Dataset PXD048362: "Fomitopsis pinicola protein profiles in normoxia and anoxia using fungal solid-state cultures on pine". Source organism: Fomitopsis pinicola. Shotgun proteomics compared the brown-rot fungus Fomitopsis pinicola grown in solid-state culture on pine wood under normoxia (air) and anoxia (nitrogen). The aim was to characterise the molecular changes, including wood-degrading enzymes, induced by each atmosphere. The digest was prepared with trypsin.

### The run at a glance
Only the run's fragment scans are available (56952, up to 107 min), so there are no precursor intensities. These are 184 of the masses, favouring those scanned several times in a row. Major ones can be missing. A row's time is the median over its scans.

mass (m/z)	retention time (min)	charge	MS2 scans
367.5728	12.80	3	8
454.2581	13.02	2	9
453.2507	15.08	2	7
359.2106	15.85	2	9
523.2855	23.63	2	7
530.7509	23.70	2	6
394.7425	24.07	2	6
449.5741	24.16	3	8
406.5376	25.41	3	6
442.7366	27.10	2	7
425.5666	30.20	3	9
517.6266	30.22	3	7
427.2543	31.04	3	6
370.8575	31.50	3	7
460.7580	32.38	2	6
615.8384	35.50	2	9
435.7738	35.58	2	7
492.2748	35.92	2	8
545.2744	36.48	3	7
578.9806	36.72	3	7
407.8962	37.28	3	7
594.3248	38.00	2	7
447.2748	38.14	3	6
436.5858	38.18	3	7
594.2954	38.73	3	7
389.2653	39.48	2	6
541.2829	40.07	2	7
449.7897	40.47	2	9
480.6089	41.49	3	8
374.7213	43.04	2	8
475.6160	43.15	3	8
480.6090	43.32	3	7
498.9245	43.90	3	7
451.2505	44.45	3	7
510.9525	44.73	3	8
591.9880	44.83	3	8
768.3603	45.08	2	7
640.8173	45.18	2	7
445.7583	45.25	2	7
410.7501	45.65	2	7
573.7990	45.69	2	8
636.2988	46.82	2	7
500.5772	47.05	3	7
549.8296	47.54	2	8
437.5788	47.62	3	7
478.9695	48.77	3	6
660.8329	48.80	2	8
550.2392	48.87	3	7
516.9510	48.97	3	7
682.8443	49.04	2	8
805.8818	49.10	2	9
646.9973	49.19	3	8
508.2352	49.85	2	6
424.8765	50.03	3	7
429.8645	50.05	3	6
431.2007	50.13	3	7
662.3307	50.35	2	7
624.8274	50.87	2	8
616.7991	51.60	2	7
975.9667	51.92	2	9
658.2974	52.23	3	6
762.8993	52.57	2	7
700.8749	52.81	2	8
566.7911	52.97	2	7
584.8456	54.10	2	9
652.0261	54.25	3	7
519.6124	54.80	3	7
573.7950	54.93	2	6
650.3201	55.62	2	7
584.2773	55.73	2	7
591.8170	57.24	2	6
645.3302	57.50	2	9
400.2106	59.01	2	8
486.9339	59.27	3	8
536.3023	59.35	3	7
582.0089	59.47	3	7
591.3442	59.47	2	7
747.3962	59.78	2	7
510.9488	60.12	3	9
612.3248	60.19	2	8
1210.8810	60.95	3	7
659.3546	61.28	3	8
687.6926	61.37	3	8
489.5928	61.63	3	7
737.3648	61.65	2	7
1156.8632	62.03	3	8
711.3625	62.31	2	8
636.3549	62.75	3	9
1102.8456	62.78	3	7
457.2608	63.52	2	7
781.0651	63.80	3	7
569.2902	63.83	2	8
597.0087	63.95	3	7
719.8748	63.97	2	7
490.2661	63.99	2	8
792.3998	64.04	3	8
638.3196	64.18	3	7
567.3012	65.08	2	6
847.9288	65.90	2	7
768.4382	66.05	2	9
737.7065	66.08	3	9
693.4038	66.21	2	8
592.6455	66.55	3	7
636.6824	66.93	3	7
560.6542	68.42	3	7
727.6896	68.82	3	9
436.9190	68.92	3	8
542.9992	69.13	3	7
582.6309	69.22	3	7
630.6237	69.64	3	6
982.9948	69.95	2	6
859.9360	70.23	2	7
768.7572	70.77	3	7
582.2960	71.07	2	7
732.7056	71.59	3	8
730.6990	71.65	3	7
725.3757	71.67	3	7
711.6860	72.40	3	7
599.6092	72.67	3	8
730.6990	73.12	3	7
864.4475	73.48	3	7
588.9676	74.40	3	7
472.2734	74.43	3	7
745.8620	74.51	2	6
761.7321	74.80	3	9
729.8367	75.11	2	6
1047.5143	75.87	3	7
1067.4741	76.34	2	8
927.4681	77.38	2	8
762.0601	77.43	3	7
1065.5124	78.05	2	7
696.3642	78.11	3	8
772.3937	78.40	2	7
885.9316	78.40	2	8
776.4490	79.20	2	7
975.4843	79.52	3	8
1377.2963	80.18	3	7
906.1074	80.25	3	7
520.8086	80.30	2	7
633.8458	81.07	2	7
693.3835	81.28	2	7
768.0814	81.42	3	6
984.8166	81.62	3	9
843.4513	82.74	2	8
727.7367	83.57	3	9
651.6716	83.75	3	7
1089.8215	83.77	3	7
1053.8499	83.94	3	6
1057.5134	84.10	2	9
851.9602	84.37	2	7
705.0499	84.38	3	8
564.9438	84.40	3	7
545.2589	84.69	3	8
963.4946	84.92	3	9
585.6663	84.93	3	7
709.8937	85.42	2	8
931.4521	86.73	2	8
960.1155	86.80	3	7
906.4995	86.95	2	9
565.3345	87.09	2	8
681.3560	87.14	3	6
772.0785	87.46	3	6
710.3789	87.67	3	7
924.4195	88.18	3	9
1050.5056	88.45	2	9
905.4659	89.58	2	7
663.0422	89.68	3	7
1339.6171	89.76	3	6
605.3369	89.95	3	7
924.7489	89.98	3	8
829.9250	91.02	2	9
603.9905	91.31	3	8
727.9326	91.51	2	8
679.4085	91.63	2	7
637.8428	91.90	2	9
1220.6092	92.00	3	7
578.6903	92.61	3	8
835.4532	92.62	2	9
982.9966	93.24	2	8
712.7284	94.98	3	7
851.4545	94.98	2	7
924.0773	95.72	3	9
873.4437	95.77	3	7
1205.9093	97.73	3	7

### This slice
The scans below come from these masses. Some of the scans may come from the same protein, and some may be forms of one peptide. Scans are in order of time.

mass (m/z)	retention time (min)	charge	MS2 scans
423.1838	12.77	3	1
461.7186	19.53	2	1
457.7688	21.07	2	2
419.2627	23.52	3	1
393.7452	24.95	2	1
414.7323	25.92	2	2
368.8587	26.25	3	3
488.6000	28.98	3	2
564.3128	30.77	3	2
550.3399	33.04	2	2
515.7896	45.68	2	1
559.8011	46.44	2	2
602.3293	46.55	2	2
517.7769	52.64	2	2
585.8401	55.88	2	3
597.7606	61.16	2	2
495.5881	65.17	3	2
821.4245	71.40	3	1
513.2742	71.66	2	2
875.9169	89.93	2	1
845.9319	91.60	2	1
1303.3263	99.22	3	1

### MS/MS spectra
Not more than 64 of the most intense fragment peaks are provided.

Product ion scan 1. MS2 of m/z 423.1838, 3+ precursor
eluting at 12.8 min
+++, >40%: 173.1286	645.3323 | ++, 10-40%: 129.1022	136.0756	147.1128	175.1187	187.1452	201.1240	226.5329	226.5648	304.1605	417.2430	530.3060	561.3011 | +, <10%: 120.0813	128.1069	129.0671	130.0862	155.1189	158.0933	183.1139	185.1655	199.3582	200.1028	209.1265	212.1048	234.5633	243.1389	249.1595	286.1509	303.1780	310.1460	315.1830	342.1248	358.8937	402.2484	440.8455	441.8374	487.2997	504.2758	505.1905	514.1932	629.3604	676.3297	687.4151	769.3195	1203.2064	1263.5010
Labelled peaks: y1 175.1187; y2 304.1605; y3 417.2430; Imm-Y 136.0756; y5 561.3011; y4 504.2758; y2-H2O 286.1509; y6 676.3297; y1-NH3 158.0933; b4 505.1905; b3 342.1248; y3++ 209.1265
Suggested sequence: GM[+15.9949]HYSDGSIER
Certainty: very high, 99%
Protein: Cobalamin-independent methionine synthase MetE C-terminal/archaeal domain-containing protein (FOMPIDRAFT_1022060, S8EFN1, Fomitopsis schrenkii)

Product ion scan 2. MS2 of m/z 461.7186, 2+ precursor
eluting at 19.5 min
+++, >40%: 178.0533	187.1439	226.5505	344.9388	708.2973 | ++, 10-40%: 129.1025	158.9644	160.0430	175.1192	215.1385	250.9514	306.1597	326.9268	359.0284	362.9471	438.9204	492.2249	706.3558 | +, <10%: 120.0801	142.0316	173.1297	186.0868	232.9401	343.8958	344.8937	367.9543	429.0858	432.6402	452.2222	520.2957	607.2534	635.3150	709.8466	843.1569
Labelled peaks: a2 187.1439; y6 708.2973; y4 492.2249; y1 175.1192; y2 306.1597; b2 215.1385; y5 607.2534
Suggested sequence: TITDGEMR
Certainty: very high, 99%
Protein: Cobalamin-independent methionine synthase MetE C-terminal/archaeal domain-containing protein (FOMPIDRAFT_1022060, S8EFN1, Fomitopsis schrenkii)

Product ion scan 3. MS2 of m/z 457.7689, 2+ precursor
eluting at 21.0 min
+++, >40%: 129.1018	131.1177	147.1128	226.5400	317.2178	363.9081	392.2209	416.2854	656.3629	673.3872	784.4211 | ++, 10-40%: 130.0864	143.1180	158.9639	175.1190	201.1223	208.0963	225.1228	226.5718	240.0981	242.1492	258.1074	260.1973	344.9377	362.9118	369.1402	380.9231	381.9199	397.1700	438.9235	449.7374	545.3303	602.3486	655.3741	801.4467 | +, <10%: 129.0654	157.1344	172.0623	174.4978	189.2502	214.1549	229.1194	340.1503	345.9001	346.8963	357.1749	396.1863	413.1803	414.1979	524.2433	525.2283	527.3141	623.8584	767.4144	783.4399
Labelled peaks: y6 673.3872; y7-NH3 784.4211; y1 147.1128; y3 317.2178; y6-NH3 656.3629; y1-H2O 129.1018; y7-H2O++ 392.2209; y4 416.2854; b2 242.1492; b2-NH3 225.1228; y5 545.3303; y1-NH3 130.0864; QE-H2O internal 240.0981; y7 801.4467; y6-H2O 655.3741; QE internal 258.1074; EV-CO internal 201.1223; y2 260.1973; QEV internal 357.1749; QEVG internal 414.1979; a2 214.1549; y7-H2O 783.4399; y5-H2O 527.3141; EV internal 229.1194
Suggested sequence: LQQEVGIK
Certainty: very high, 99%
Protein: Cobalamin-independent methionine synthase MetE C-terminal/archaeal domain-containing protein (FOMPIDRAFT_1022060, S8EFN1, Fomitopsis schrenkii)

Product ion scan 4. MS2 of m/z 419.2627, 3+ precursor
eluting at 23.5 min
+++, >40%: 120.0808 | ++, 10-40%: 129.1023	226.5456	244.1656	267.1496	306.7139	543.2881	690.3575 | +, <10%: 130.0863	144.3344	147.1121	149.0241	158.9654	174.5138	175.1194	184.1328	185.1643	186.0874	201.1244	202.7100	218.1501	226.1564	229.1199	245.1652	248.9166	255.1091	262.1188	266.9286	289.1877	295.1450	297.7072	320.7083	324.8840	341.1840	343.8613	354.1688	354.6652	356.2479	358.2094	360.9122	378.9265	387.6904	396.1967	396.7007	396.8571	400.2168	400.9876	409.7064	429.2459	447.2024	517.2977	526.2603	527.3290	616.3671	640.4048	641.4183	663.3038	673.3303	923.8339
Labelled peaks: y1-H2O 129.1023; y1 147.1121; b4 527.3290; y5 517.2977; y6 616.3671; b5 640.4048; y1-NH3 130.0863; y3 289.1877; y2 218.1501; b5++ 320.7083; y2-NH3 201.1244; y4-H2O 400.2168
Suggested sequence: RKLELVVEAAK
Certainty: high, 90%
Protein: Cobalamin-independent methionine synthase MetE C-terminal/archaeal domain-containing protein (FOMPIDRAFT_1022060, S8EFN1, Fomitopsis schrenkii)
Likely co-fragmented peptide: FFNANPK [z=2] - y2 244.1656; b2 295.1450; y3 358.2094; y4 429.2459; y5 543.2881; y6 690.3575

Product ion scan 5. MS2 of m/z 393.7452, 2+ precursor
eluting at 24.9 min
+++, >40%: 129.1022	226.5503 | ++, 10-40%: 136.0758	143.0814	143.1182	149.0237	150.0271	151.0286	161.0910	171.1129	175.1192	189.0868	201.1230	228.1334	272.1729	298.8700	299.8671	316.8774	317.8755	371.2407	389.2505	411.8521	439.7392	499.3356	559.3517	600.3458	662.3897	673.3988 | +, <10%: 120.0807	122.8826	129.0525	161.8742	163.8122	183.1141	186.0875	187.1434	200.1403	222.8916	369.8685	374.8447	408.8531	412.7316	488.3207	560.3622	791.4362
Labelled peaks: y1 175.1192; y5 559.3517; y6 673.3988; y3-H2O 371.2407; y3 389.2505; b2 228.1334; y4 488.3207; a2 200.1403
Suggested sequence: LNAVLTR
Certainty: high, 85%
Protein: Uncharacterized protein (FOMPIDRAFT_1035210, S8EH28, Fomitopsis schrenkii)

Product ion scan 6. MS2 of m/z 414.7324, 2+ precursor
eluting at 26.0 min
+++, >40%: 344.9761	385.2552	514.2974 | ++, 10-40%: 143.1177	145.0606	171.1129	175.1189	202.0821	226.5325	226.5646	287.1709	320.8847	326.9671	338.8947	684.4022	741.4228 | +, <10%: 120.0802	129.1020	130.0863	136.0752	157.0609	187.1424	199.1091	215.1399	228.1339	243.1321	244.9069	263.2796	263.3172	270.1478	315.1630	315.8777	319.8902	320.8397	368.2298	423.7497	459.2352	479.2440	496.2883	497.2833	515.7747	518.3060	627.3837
Labelled peaks: y3 385.2552; y4 514.2974; b2 145.0606; y6 684.4022; y1 175.1189; b3 202.0821; GL-CO internal 143.1177; y7 741.4228; a4 287.1709; GL internal 171.1129; y5 627.3837; y4-H2O 496.2883; y3-NH3 368.2298; GGL internal 228.1339; LE internal 243.1321; LE-CO internal 215.1399; b4 315.1630
Suggested sequence: SGGLEPLR
Certainty: very high, 99%
Protein: Cobalamin-independent methionine synthase MetE C-terminal/archaeal domain-containing protein (FOMPIDRAFT_1022060, S8EFN1, Fomitopsis schrenkii)

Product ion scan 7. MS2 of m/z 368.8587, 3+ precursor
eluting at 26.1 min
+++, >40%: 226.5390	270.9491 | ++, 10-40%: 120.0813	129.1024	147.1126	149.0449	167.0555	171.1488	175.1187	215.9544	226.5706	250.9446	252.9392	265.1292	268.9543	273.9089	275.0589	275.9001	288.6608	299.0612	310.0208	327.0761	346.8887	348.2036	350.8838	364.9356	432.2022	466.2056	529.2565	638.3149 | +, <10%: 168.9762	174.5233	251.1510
Labelled peaks: y4 529.2565; y1 175.1187; b5++ 288.6608; y4++ 265.1292; y3 432.2022; b3 348.2036
Suggested sequence: PLHLDPPC[+57.0215]R
Certainty: low, 60%
Protein: Cobalamin-independent methionine synthase MetE C-terminal/archaeal domain-containing protein (FOMPIDRAFT_1022060, S8EFN1, Fomitopsis schrenkii), if the peptide is right

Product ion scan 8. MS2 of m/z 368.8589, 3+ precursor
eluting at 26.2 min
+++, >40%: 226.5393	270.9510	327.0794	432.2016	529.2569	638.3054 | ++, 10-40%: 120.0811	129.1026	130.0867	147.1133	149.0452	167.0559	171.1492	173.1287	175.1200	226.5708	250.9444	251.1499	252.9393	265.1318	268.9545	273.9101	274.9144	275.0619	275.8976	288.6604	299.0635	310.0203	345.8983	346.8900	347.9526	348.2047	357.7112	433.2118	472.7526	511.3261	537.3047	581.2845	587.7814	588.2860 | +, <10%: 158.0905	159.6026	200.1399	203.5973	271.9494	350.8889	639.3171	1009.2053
Labelled peaks: y3 432.2016; y4 529.2569; y1 175.1200; b5++ 288.6604; b3 348.2047; y4++ 265.1318; y1-NH3 158.0905
Suggested sequence: PLHLDPPC[+57.0215]R
Certainty: moderate, 65%
Protein: Cobalamin-independent methionine synthase MetE C-terminal/archaeal domain-containing protein (FOMPIDRAFT_1022060, S8EFN1, Fomitopsis schrenkii), if the peptide is right

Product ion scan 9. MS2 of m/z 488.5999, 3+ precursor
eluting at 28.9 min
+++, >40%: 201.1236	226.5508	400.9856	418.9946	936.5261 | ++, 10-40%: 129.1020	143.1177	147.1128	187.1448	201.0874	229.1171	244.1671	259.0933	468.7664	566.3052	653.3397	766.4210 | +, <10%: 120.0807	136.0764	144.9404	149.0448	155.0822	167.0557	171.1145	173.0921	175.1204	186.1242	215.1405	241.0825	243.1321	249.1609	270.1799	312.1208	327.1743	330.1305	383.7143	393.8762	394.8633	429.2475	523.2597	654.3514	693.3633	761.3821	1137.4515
Labelled peaks: a2 201.1236; y9 936.5261; y7 766.4210; y6 653.3397; y1-H2O 129.1020; b2 229.1171; y2 244.1671; y9++ 468.7664; y1 147.1128; y5 566.3052; y7++ 383.7143; EEA-H2O internal 312.1208; VGI internal 270.1799; EEA internal 330.1305; y4 429.2475; y6++ 327.1743
Suggested sequence: VEEAVGIISHGQPK
Certainty: very high, 99%
Protein: Cobalamin-independent methionine synthase MetE C-terminal/archaeal domain-containing protein (FOMPIDRAFT_1022060, S8EFN1, Fomitopsis schrenkii)

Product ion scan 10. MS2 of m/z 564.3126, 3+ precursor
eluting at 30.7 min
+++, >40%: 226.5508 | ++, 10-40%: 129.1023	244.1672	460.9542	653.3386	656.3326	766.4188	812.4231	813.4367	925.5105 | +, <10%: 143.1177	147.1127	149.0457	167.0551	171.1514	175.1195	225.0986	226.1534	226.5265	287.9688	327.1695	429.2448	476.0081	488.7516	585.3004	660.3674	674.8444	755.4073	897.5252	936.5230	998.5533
Compared with scan 9, the neutral mass is about 227.14 Da heavier. Shared peaks include that scan's y1, y2, y4, y6, y6++, y7 and y9.
Labelled peaks: b8 812.4231; b6 656.3326; y6 653.3386; y1-H2O 129.1023; b9 925.5105; y7 766.4188; y2 244.1672; b7 755.4073; y9 936.5230; y1 147.1127; y4 429.2448; b13++ 660.3674; y6++ 327.1695; y2-H2O 226.1534; b5 585.3004; SH internal 225.0986
Suggested sequence: ARVEEAVGIISHGQPK
Certainty: very high, 99%
Protein: Cobalamin-independent methionine synthase MetE C-terminal/archaeal domain-containing protein (FOMPIDRAFT_1022060, S8EFN1, Fomitopsis schrenkii)

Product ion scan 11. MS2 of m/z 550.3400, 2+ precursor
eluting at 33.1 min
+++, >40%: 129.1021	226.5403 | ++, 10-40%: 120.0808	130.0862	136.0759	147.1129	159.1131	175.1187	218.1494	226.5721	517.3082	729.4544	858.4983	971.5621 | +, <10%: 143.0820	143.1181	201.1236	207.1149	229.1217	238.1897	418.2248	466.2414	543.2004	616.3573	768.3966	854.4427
Relative to scan 4, the neutral mass is about 156.10 Da lighter. Recurring here: that scan's y1, y2, y5 and y6.
Labelled peaks: y1-H2O 129.1021; y1 147.1129; y8 858.4983; y9 971.5621; y7 729.4544; y5 517.3082; y2 218.1494; y1-NH3 130.0862; y6 616.3573; y2-NH3 201.1236; y4 418.2248
Suggested sequence: KLELVVEAAK
Certainty: very high, 99%
Protein: Cobalamin-independent methionine synthase MetE C-terminal/archaeal domain-containing protein (FOMPIDRAFT_1022060, S8EFN1, Fomitopsis schrenkii)

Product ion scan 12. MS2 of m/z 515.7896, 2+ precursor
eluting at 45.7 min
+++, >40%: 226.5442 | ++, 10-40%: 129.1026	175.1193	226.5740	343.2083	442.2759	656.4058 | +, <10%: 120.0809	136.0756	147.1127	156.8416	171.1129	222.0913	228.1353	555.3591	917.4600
Labelled peaks: y1 175.1193; y6 656.4058; y3 343.2083; y4 442.2759; b3 228.1353; y5 555.3591; b2 171.1129
Suggested sequence: LGGM[+15.9949]TIVPAR
Certainty: very high, 99%
Protein: Cobalamin-independent methionine synthase MetE C-terminal/archaeal domain-containing protein (FOMPIDRAFT_1022060, S8EFN1, Fomitopsis schrenkii)

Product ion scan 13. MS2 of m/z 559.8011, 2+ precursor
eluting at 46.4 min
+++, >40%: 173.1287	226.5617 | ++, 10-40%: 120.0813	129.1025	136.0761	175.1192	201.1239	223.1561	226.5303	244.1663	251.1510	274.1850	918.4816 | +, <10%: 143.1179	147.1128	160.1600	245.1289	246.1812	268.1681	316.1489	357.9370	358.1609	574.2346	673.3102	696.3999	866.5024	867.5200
Labelled peaks: a2 173.1287; y8 918.4816; y1-H2O 129.1025; b2 201.1239; b3 316.1489; y1 147.1128; y2 246.1812; DEI internal 358.1609
Suggested sequence: TVDEITDVVK
Certainty: moderate, 75%
Protein: Uncharacterized protein (FOMPIDRAFT_1035210, S8EH28, Fomitopsis schrenkii), if the peptide is right

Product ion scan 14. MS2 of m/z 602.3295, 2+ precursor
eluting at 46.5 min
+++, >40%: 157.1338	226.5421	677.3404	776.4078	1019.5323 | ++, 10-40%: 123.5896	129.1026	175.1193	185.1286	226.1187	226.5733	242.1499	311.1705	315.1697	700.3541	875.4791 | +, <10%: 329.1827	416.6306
Labelled peaks: y7 776.4078; y6 677.3404; y10 1019.5323; a2 157.1338; y8 875.4791; b2 185.1286; y1 175.1193; b3 242.1499; b4-H2O 311.1705; b4 329.1827
Suggested sequence: ALGSVVGTAC[+57.0215]LR
Certainty: very high, 99%
Protein: Uncharacterized protein (FOMPIDRAFT_1035210, S8EH28, Fomitopsis schrenkii)

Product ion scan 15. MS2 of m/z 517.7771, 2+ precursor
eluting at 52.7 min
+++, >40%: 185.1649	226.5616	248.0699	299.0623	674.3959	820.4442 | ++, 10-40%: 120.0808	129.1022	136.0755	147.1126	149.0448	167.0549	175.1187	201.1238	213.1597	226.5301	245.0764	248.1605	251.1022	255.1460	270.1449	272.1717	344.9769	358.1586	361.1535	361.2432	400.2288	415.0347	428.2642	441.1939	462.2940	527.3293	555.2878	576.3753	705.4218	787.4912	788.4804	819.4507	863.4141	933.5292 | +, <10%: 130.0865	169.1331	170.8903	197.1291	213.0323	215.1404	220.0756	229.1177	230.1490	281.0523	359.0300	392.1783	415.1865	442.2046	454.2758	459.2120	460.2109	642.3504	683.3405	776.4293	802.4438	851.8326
Labelled peaks: y6 674.3959; b2 248.0699; y5 527.3293; y4 428.2642; y2-NH3 255.1460; y1 175.1187; Imm-F 120.0808; y2 272.1717; b3 361.1535; a2 220.0756
Suggested sequence: SC[+57.0215]IFVGVPR
Certainty: very high, 99%
Protein: Uncharacterized protein (FOMPIDRAFT_1035210, S8EH28, Fomitopsis schrenkii)

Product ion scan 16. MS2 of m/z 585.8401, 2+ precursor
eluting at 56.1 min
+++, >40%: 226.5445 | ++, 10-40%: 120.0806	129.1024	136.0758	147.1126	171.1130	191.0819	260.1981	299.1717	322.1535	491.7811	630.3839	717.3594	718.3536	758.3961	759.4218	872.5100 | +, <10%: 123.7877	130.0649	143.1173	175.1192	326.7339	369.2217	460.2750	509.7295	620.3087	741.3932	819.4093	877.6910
Labelled peaks: b2 171.1130; y1-H2O 129.1024; y8 872.5100; y9-H2O++ 491.7811; y2 260.1981; y7 759.4218; y6 630.3839; b3 299.1717; y1 147.1126; a2 143.1173; y4 460.2750
Suggested sequence: VAQLEGIAELK
Certainty: very high, 99%
Protein: Cobalamin-independent methionine synthase MetE C-terminal/archaeal domain-containing protein (FOMPIDRAFT_1022060, S8EFN1, Fomitopsis schrenkii)

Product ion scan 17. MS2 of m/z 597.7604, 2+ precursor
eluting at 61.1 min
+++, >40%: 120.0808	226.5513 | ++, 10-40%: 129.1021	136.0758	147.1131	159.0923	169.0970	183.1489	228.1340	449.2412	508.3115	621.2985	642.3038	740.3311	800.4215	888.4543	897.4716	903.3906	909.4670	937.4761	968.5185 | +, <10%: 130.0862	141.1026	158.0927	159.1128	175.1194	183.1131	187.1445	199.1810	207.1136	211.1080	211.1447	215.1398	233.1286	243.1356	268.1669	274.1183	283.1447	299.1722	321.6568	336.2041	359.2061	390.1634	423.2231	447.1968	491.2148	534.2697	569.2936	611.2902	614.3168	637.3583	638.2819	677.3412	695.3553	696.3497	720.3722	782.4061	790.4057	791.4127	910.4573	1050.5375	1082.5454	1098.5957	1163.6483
Labelled peaks: Imm-F 120.0808; y1-H2O 129.1021; Imm-Y 136.0758; y7 903.3906; y1 147.1131; y6 740.3311; y1-NH3 130.0862; y5 611.2902; b3-H2O 274.1183; y3 423.2231
Suggested sequence: GSFYEGMFEK
Certainty: very high, 99%
Protein: Cobalamin-independent methionine synthase MetE C-terminal/archaeal domain-containing protein (FOMPIDRAFT_1022060, S8EFN1, Fomitopsis schrenkii)
Likely co-fragmented peptide: INAPYETFIK [z=2] - b2 228.1340; b3 299.1722; y4 508.3115; y5 637.3583; y6 800.4215; y7 897.4716

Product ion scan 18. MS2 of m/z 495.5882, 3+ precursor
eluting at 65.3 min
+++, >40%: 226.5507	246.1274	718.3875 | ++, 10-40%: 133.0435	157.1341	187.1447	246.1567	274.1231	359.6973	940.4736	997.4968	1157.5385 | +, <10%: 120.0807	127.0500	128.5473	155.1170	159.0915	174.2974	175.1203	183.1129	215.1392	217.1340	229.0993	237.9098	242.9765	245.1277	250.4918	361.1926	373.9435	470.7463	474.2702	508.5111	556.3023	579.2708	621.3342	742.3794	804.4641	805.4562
Labelled peaks: a2 187.1447; Imm-C(cam) 133.0435; y8 997.4968; y7 940.4736; y9 1157.5385; y1 175.1203; y9++ 579.2708; b2 215.1392; y5 742.3794; y7++ 470.7463; y4 556.3023; Imm-W 159.0915
Suggested sequence: ITIC[+57.0215]GPTWMHLR
Certainty: very high, 99%
Protein: Cobalamin-independent methionine synthase MetE C-terminal/archaeal domain-containing protein (FOMPIDRAFT_1022060, S8EFN1, Fomitopsis schrenkii)

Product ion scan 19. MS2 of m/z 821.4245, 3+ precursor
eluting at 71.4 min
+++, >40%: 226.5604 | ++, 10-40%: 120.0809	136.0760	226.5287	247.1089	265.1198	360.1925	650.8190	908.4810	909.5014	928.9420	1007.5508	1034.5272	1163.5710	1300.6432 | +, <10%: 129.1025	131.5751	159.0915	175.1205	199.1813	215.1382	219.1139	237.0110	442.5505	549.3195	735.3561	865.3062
Labelled peaks: none
Suggested sequence: unidentified

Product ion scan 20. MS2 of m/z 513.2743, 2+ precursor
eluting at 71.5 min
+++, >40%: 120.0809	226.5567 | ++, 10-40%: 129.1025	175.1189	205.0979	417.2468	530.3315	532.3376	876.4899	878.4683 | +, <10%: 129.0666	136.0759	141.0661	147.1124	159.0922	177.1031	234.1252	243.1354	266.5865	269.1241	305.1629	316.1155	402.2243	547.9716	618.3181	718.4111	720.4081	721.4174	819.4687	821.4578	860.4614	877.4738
Labelled peaks: Imm-F 120.0809; y1-H2O 129.1025; b2 205.0979; y7 878.4683; a2 177.1031; y6 821.4578; y7-H2O 860.4614; y1 147.1124; y6-H2O++ 402.2243
Suggested sequence: FGEFERIK
Certainty: low, 60%
Protein: F-box domain-containing protein (FOMPIDRAFT_1056579, S8DGV9, Fomitopsis schrenkii), if the peptide is right

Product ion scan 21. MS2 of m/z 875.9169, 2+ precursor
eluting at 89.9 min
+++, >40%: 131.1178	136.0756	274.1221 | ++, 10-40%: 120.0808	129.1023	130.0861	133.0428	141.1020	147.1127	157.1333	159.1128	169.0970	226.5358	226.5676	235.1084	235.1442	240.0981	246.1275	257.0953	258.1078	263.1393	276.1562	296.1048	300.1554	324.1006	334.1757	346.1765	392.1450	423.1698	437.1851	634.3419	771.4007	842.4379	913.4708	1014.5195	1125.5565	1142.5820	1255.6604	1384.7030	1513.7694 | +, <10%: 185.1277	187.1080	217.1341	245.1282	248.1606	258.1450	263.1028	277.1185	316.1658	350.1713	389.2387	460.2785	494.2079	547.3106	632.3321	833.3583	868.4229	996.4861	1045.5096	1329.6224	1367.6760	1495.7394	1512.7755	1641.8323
Labelled peaks: Imm-Y 136.0756; Imm-F 120.0808; y1 147.1127; b2-H2O 169.0970; a2 159.1128; y1-H2O 129.1023; y1-NH3 130.0861; b2 187.1080; b3 350.1713; y11 1329.6224
Suggested sequence: SVYASDAEYFEDLIK isolated at M+1
Certainty: low, 55%
Protein: Cobalamin-independent methionine synthase MetE C-terminal/archaeal domain-containing protein (FOMPIDRAFT_1022060, S8EFN1, Fomitopsis schrenkii), if the peptide is right

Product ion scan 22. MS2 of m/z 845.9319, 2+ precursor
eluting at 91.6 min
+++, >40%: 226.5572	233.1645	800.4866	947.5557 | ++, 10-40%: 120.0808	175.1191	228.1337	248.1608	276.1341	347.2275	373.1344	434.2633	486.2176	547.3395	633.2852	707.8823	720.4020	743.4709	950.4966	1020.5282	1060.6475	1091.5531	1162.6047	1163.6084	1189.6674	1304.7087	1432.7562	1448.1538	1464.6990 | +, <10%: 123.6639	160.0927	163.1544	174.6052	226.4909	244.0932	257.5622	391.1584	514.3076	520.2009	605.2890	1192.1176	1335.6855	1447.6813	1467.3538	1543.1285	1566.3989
Labelled peaks: Imm-F 120.0808; b2 228.1337; y10 M+1 1163.6084; y10 1162.6047; y9 1091.5531; y1 175.1191; y8 1020.5282; y6 720.4020
Suggested sequence: VQETAAANWFADVLR
Certainty: high, 90%
Protein: 5'-Nucleotidase C-terminal domain-containing protein (FOMPIDRAFT_1044341, S8ESG0, Fomitopsis schrenkii)

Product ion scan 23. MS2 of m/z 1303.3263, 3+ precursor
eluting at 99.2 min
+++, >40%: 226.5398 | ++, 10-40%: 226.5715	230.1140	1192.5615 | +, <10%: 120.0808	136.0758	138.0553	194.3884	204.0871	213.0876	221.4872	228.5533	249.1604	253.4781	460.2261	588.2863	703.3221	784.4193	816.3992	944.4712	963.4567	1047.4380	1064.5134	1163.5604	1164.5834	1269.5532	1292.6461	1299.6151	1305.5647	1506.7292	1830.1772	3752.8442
Labelled peaks: none
Suggested sequence: no reliable match

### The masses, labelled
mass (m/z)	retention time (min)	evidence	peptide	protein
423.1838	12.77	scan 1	GM[+15.9949]HYSDGSIER	Cobalamin-independent methionine synthase MetE C-terminal/archaeal domain-containing protein (S8EFN1)
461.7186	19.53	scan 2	TITDGEMR	Cobalamin-independent methionine synthase MetE C-terminal/archaeal domain-containing protein (S8EFN1)
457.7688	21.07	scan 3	LQQEVGIK	Cobalamin-independent methionine synthase MetE C-terminal/archaeal domain-containing protein (S8EFN1)
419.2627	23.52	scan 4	RKLELVVEAAK	Cobalamin-independent methionine synthase MetE C-terminal/archaeal domain-containing protein (S8EFN1)
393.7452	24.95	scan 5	LNAVLTR	Uncharacterized protein (S8EH28)
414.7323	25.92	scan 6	SGGLEPLR	Cobalamin-independent methionine synthase MetE C-terminal/archaeal domain-containing protein (S8EFN1)
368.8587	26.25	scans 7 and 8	PLHLDPPC[+57.0215]R (uncertain)	Cobalamin-independent methionine synthase MetE C-terminal/archaeal domain-containing protein (S8EFN1), if the peptide is right
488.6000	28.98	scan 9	VEEAVGIISHGQPK	Cobalamin-independent methionine synthase MetE C-terminal/archaeal domain-containing protein (S8EFN1)
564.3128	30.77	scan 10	ARVEEAVGIISHGQPK	Cobalamin-independent methionine synthase MetE C-terminal/archaeal domain-containing protein (S8EFN1)
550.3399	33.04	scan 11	KLELVVEAAK	Cobalamin-independent methionine synthase MetE C-terminal/archaeal domain-containing protein (S8EFN1)
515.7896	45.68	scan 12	LGGM[+15.9949]TIVPAR	Cobalamin-independent methionine synthase MetE C-terminal/archaeal domain-containing protein (S8EFN1)
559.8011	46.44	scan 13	TVDEITDVVK (uncertain)	Uncharacterized protein (S8EH28), if the peptide is right
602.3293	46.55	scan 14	ALGSVVGTAC[+57.0215]LR	Uncharacterized protein (S8EH28)
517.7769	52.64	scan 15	SC[+57.0215]IFVGVPR	Uncharacterized protein (S8EH28)
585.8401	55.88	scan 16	VAQLEGIAELK	Cobalamin-independent methionine synthase MetE C-terminal/archaeal domain-containing protein (S8EFN1)
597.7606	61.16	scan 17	GSFYEGMFEK	Cobalamin-independent methionine synthase MetE C-terminal/archaeal domain-containing protein (S8EFN1)
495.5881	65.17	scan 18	ITIC[+57.0215]GPTWMHLR	Cobalamin-independent methionine synthase MetE C-terminal/archaeal domain-containing protein (S8EFN1)
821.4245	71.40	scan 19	unassigned	-
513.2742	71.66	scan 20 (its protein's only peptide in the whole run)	FGEFERIK (uncertain)	F-box domain-containing protein (S8DGV9), if the peptide is right (rests on one peptide)
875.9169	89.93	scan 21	SVYASDAEYFEDLIK isolated at M+1 (uncertain)	Cobalamin-independent methionine synthase MetE C-terminal/archaeal domain-containing protein (S8EFN1), if the peptide is right
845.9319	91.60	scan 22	VQETAAANWFADVLR	5'-Nucleotidase C-terminal domain-containing protein (S8ESG0)
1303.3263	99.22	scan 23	unassigned	-

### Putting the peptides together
- Scans 1, 2, 3, 4, 6, 9, 10, 11, 12, 16, 17 and 18: 12 peptides of Cobalamin-independent methionine synthase MetE C-terminal/archaeal domain-containing protein (FOMPIDRAFT_1022060, S8EFN1, Fomitopsis schrenkii). These scans cover residues 54-69, 71-90, 150-161, 263-273, 296-303, 320-346 and 380-390 of its 394 residues. Scans 7, 8 and 21 may belong here too.
- Scans 5, 14 and 15: 3 peptides of Uncharacterized protein (FOMPIDRAFT_1035210, S8EH28, Fomitopsis schrenkii). These scans cover residues 29-35, 104-112 and 206-217 of its 281 residues. Scan 13 may belong here too.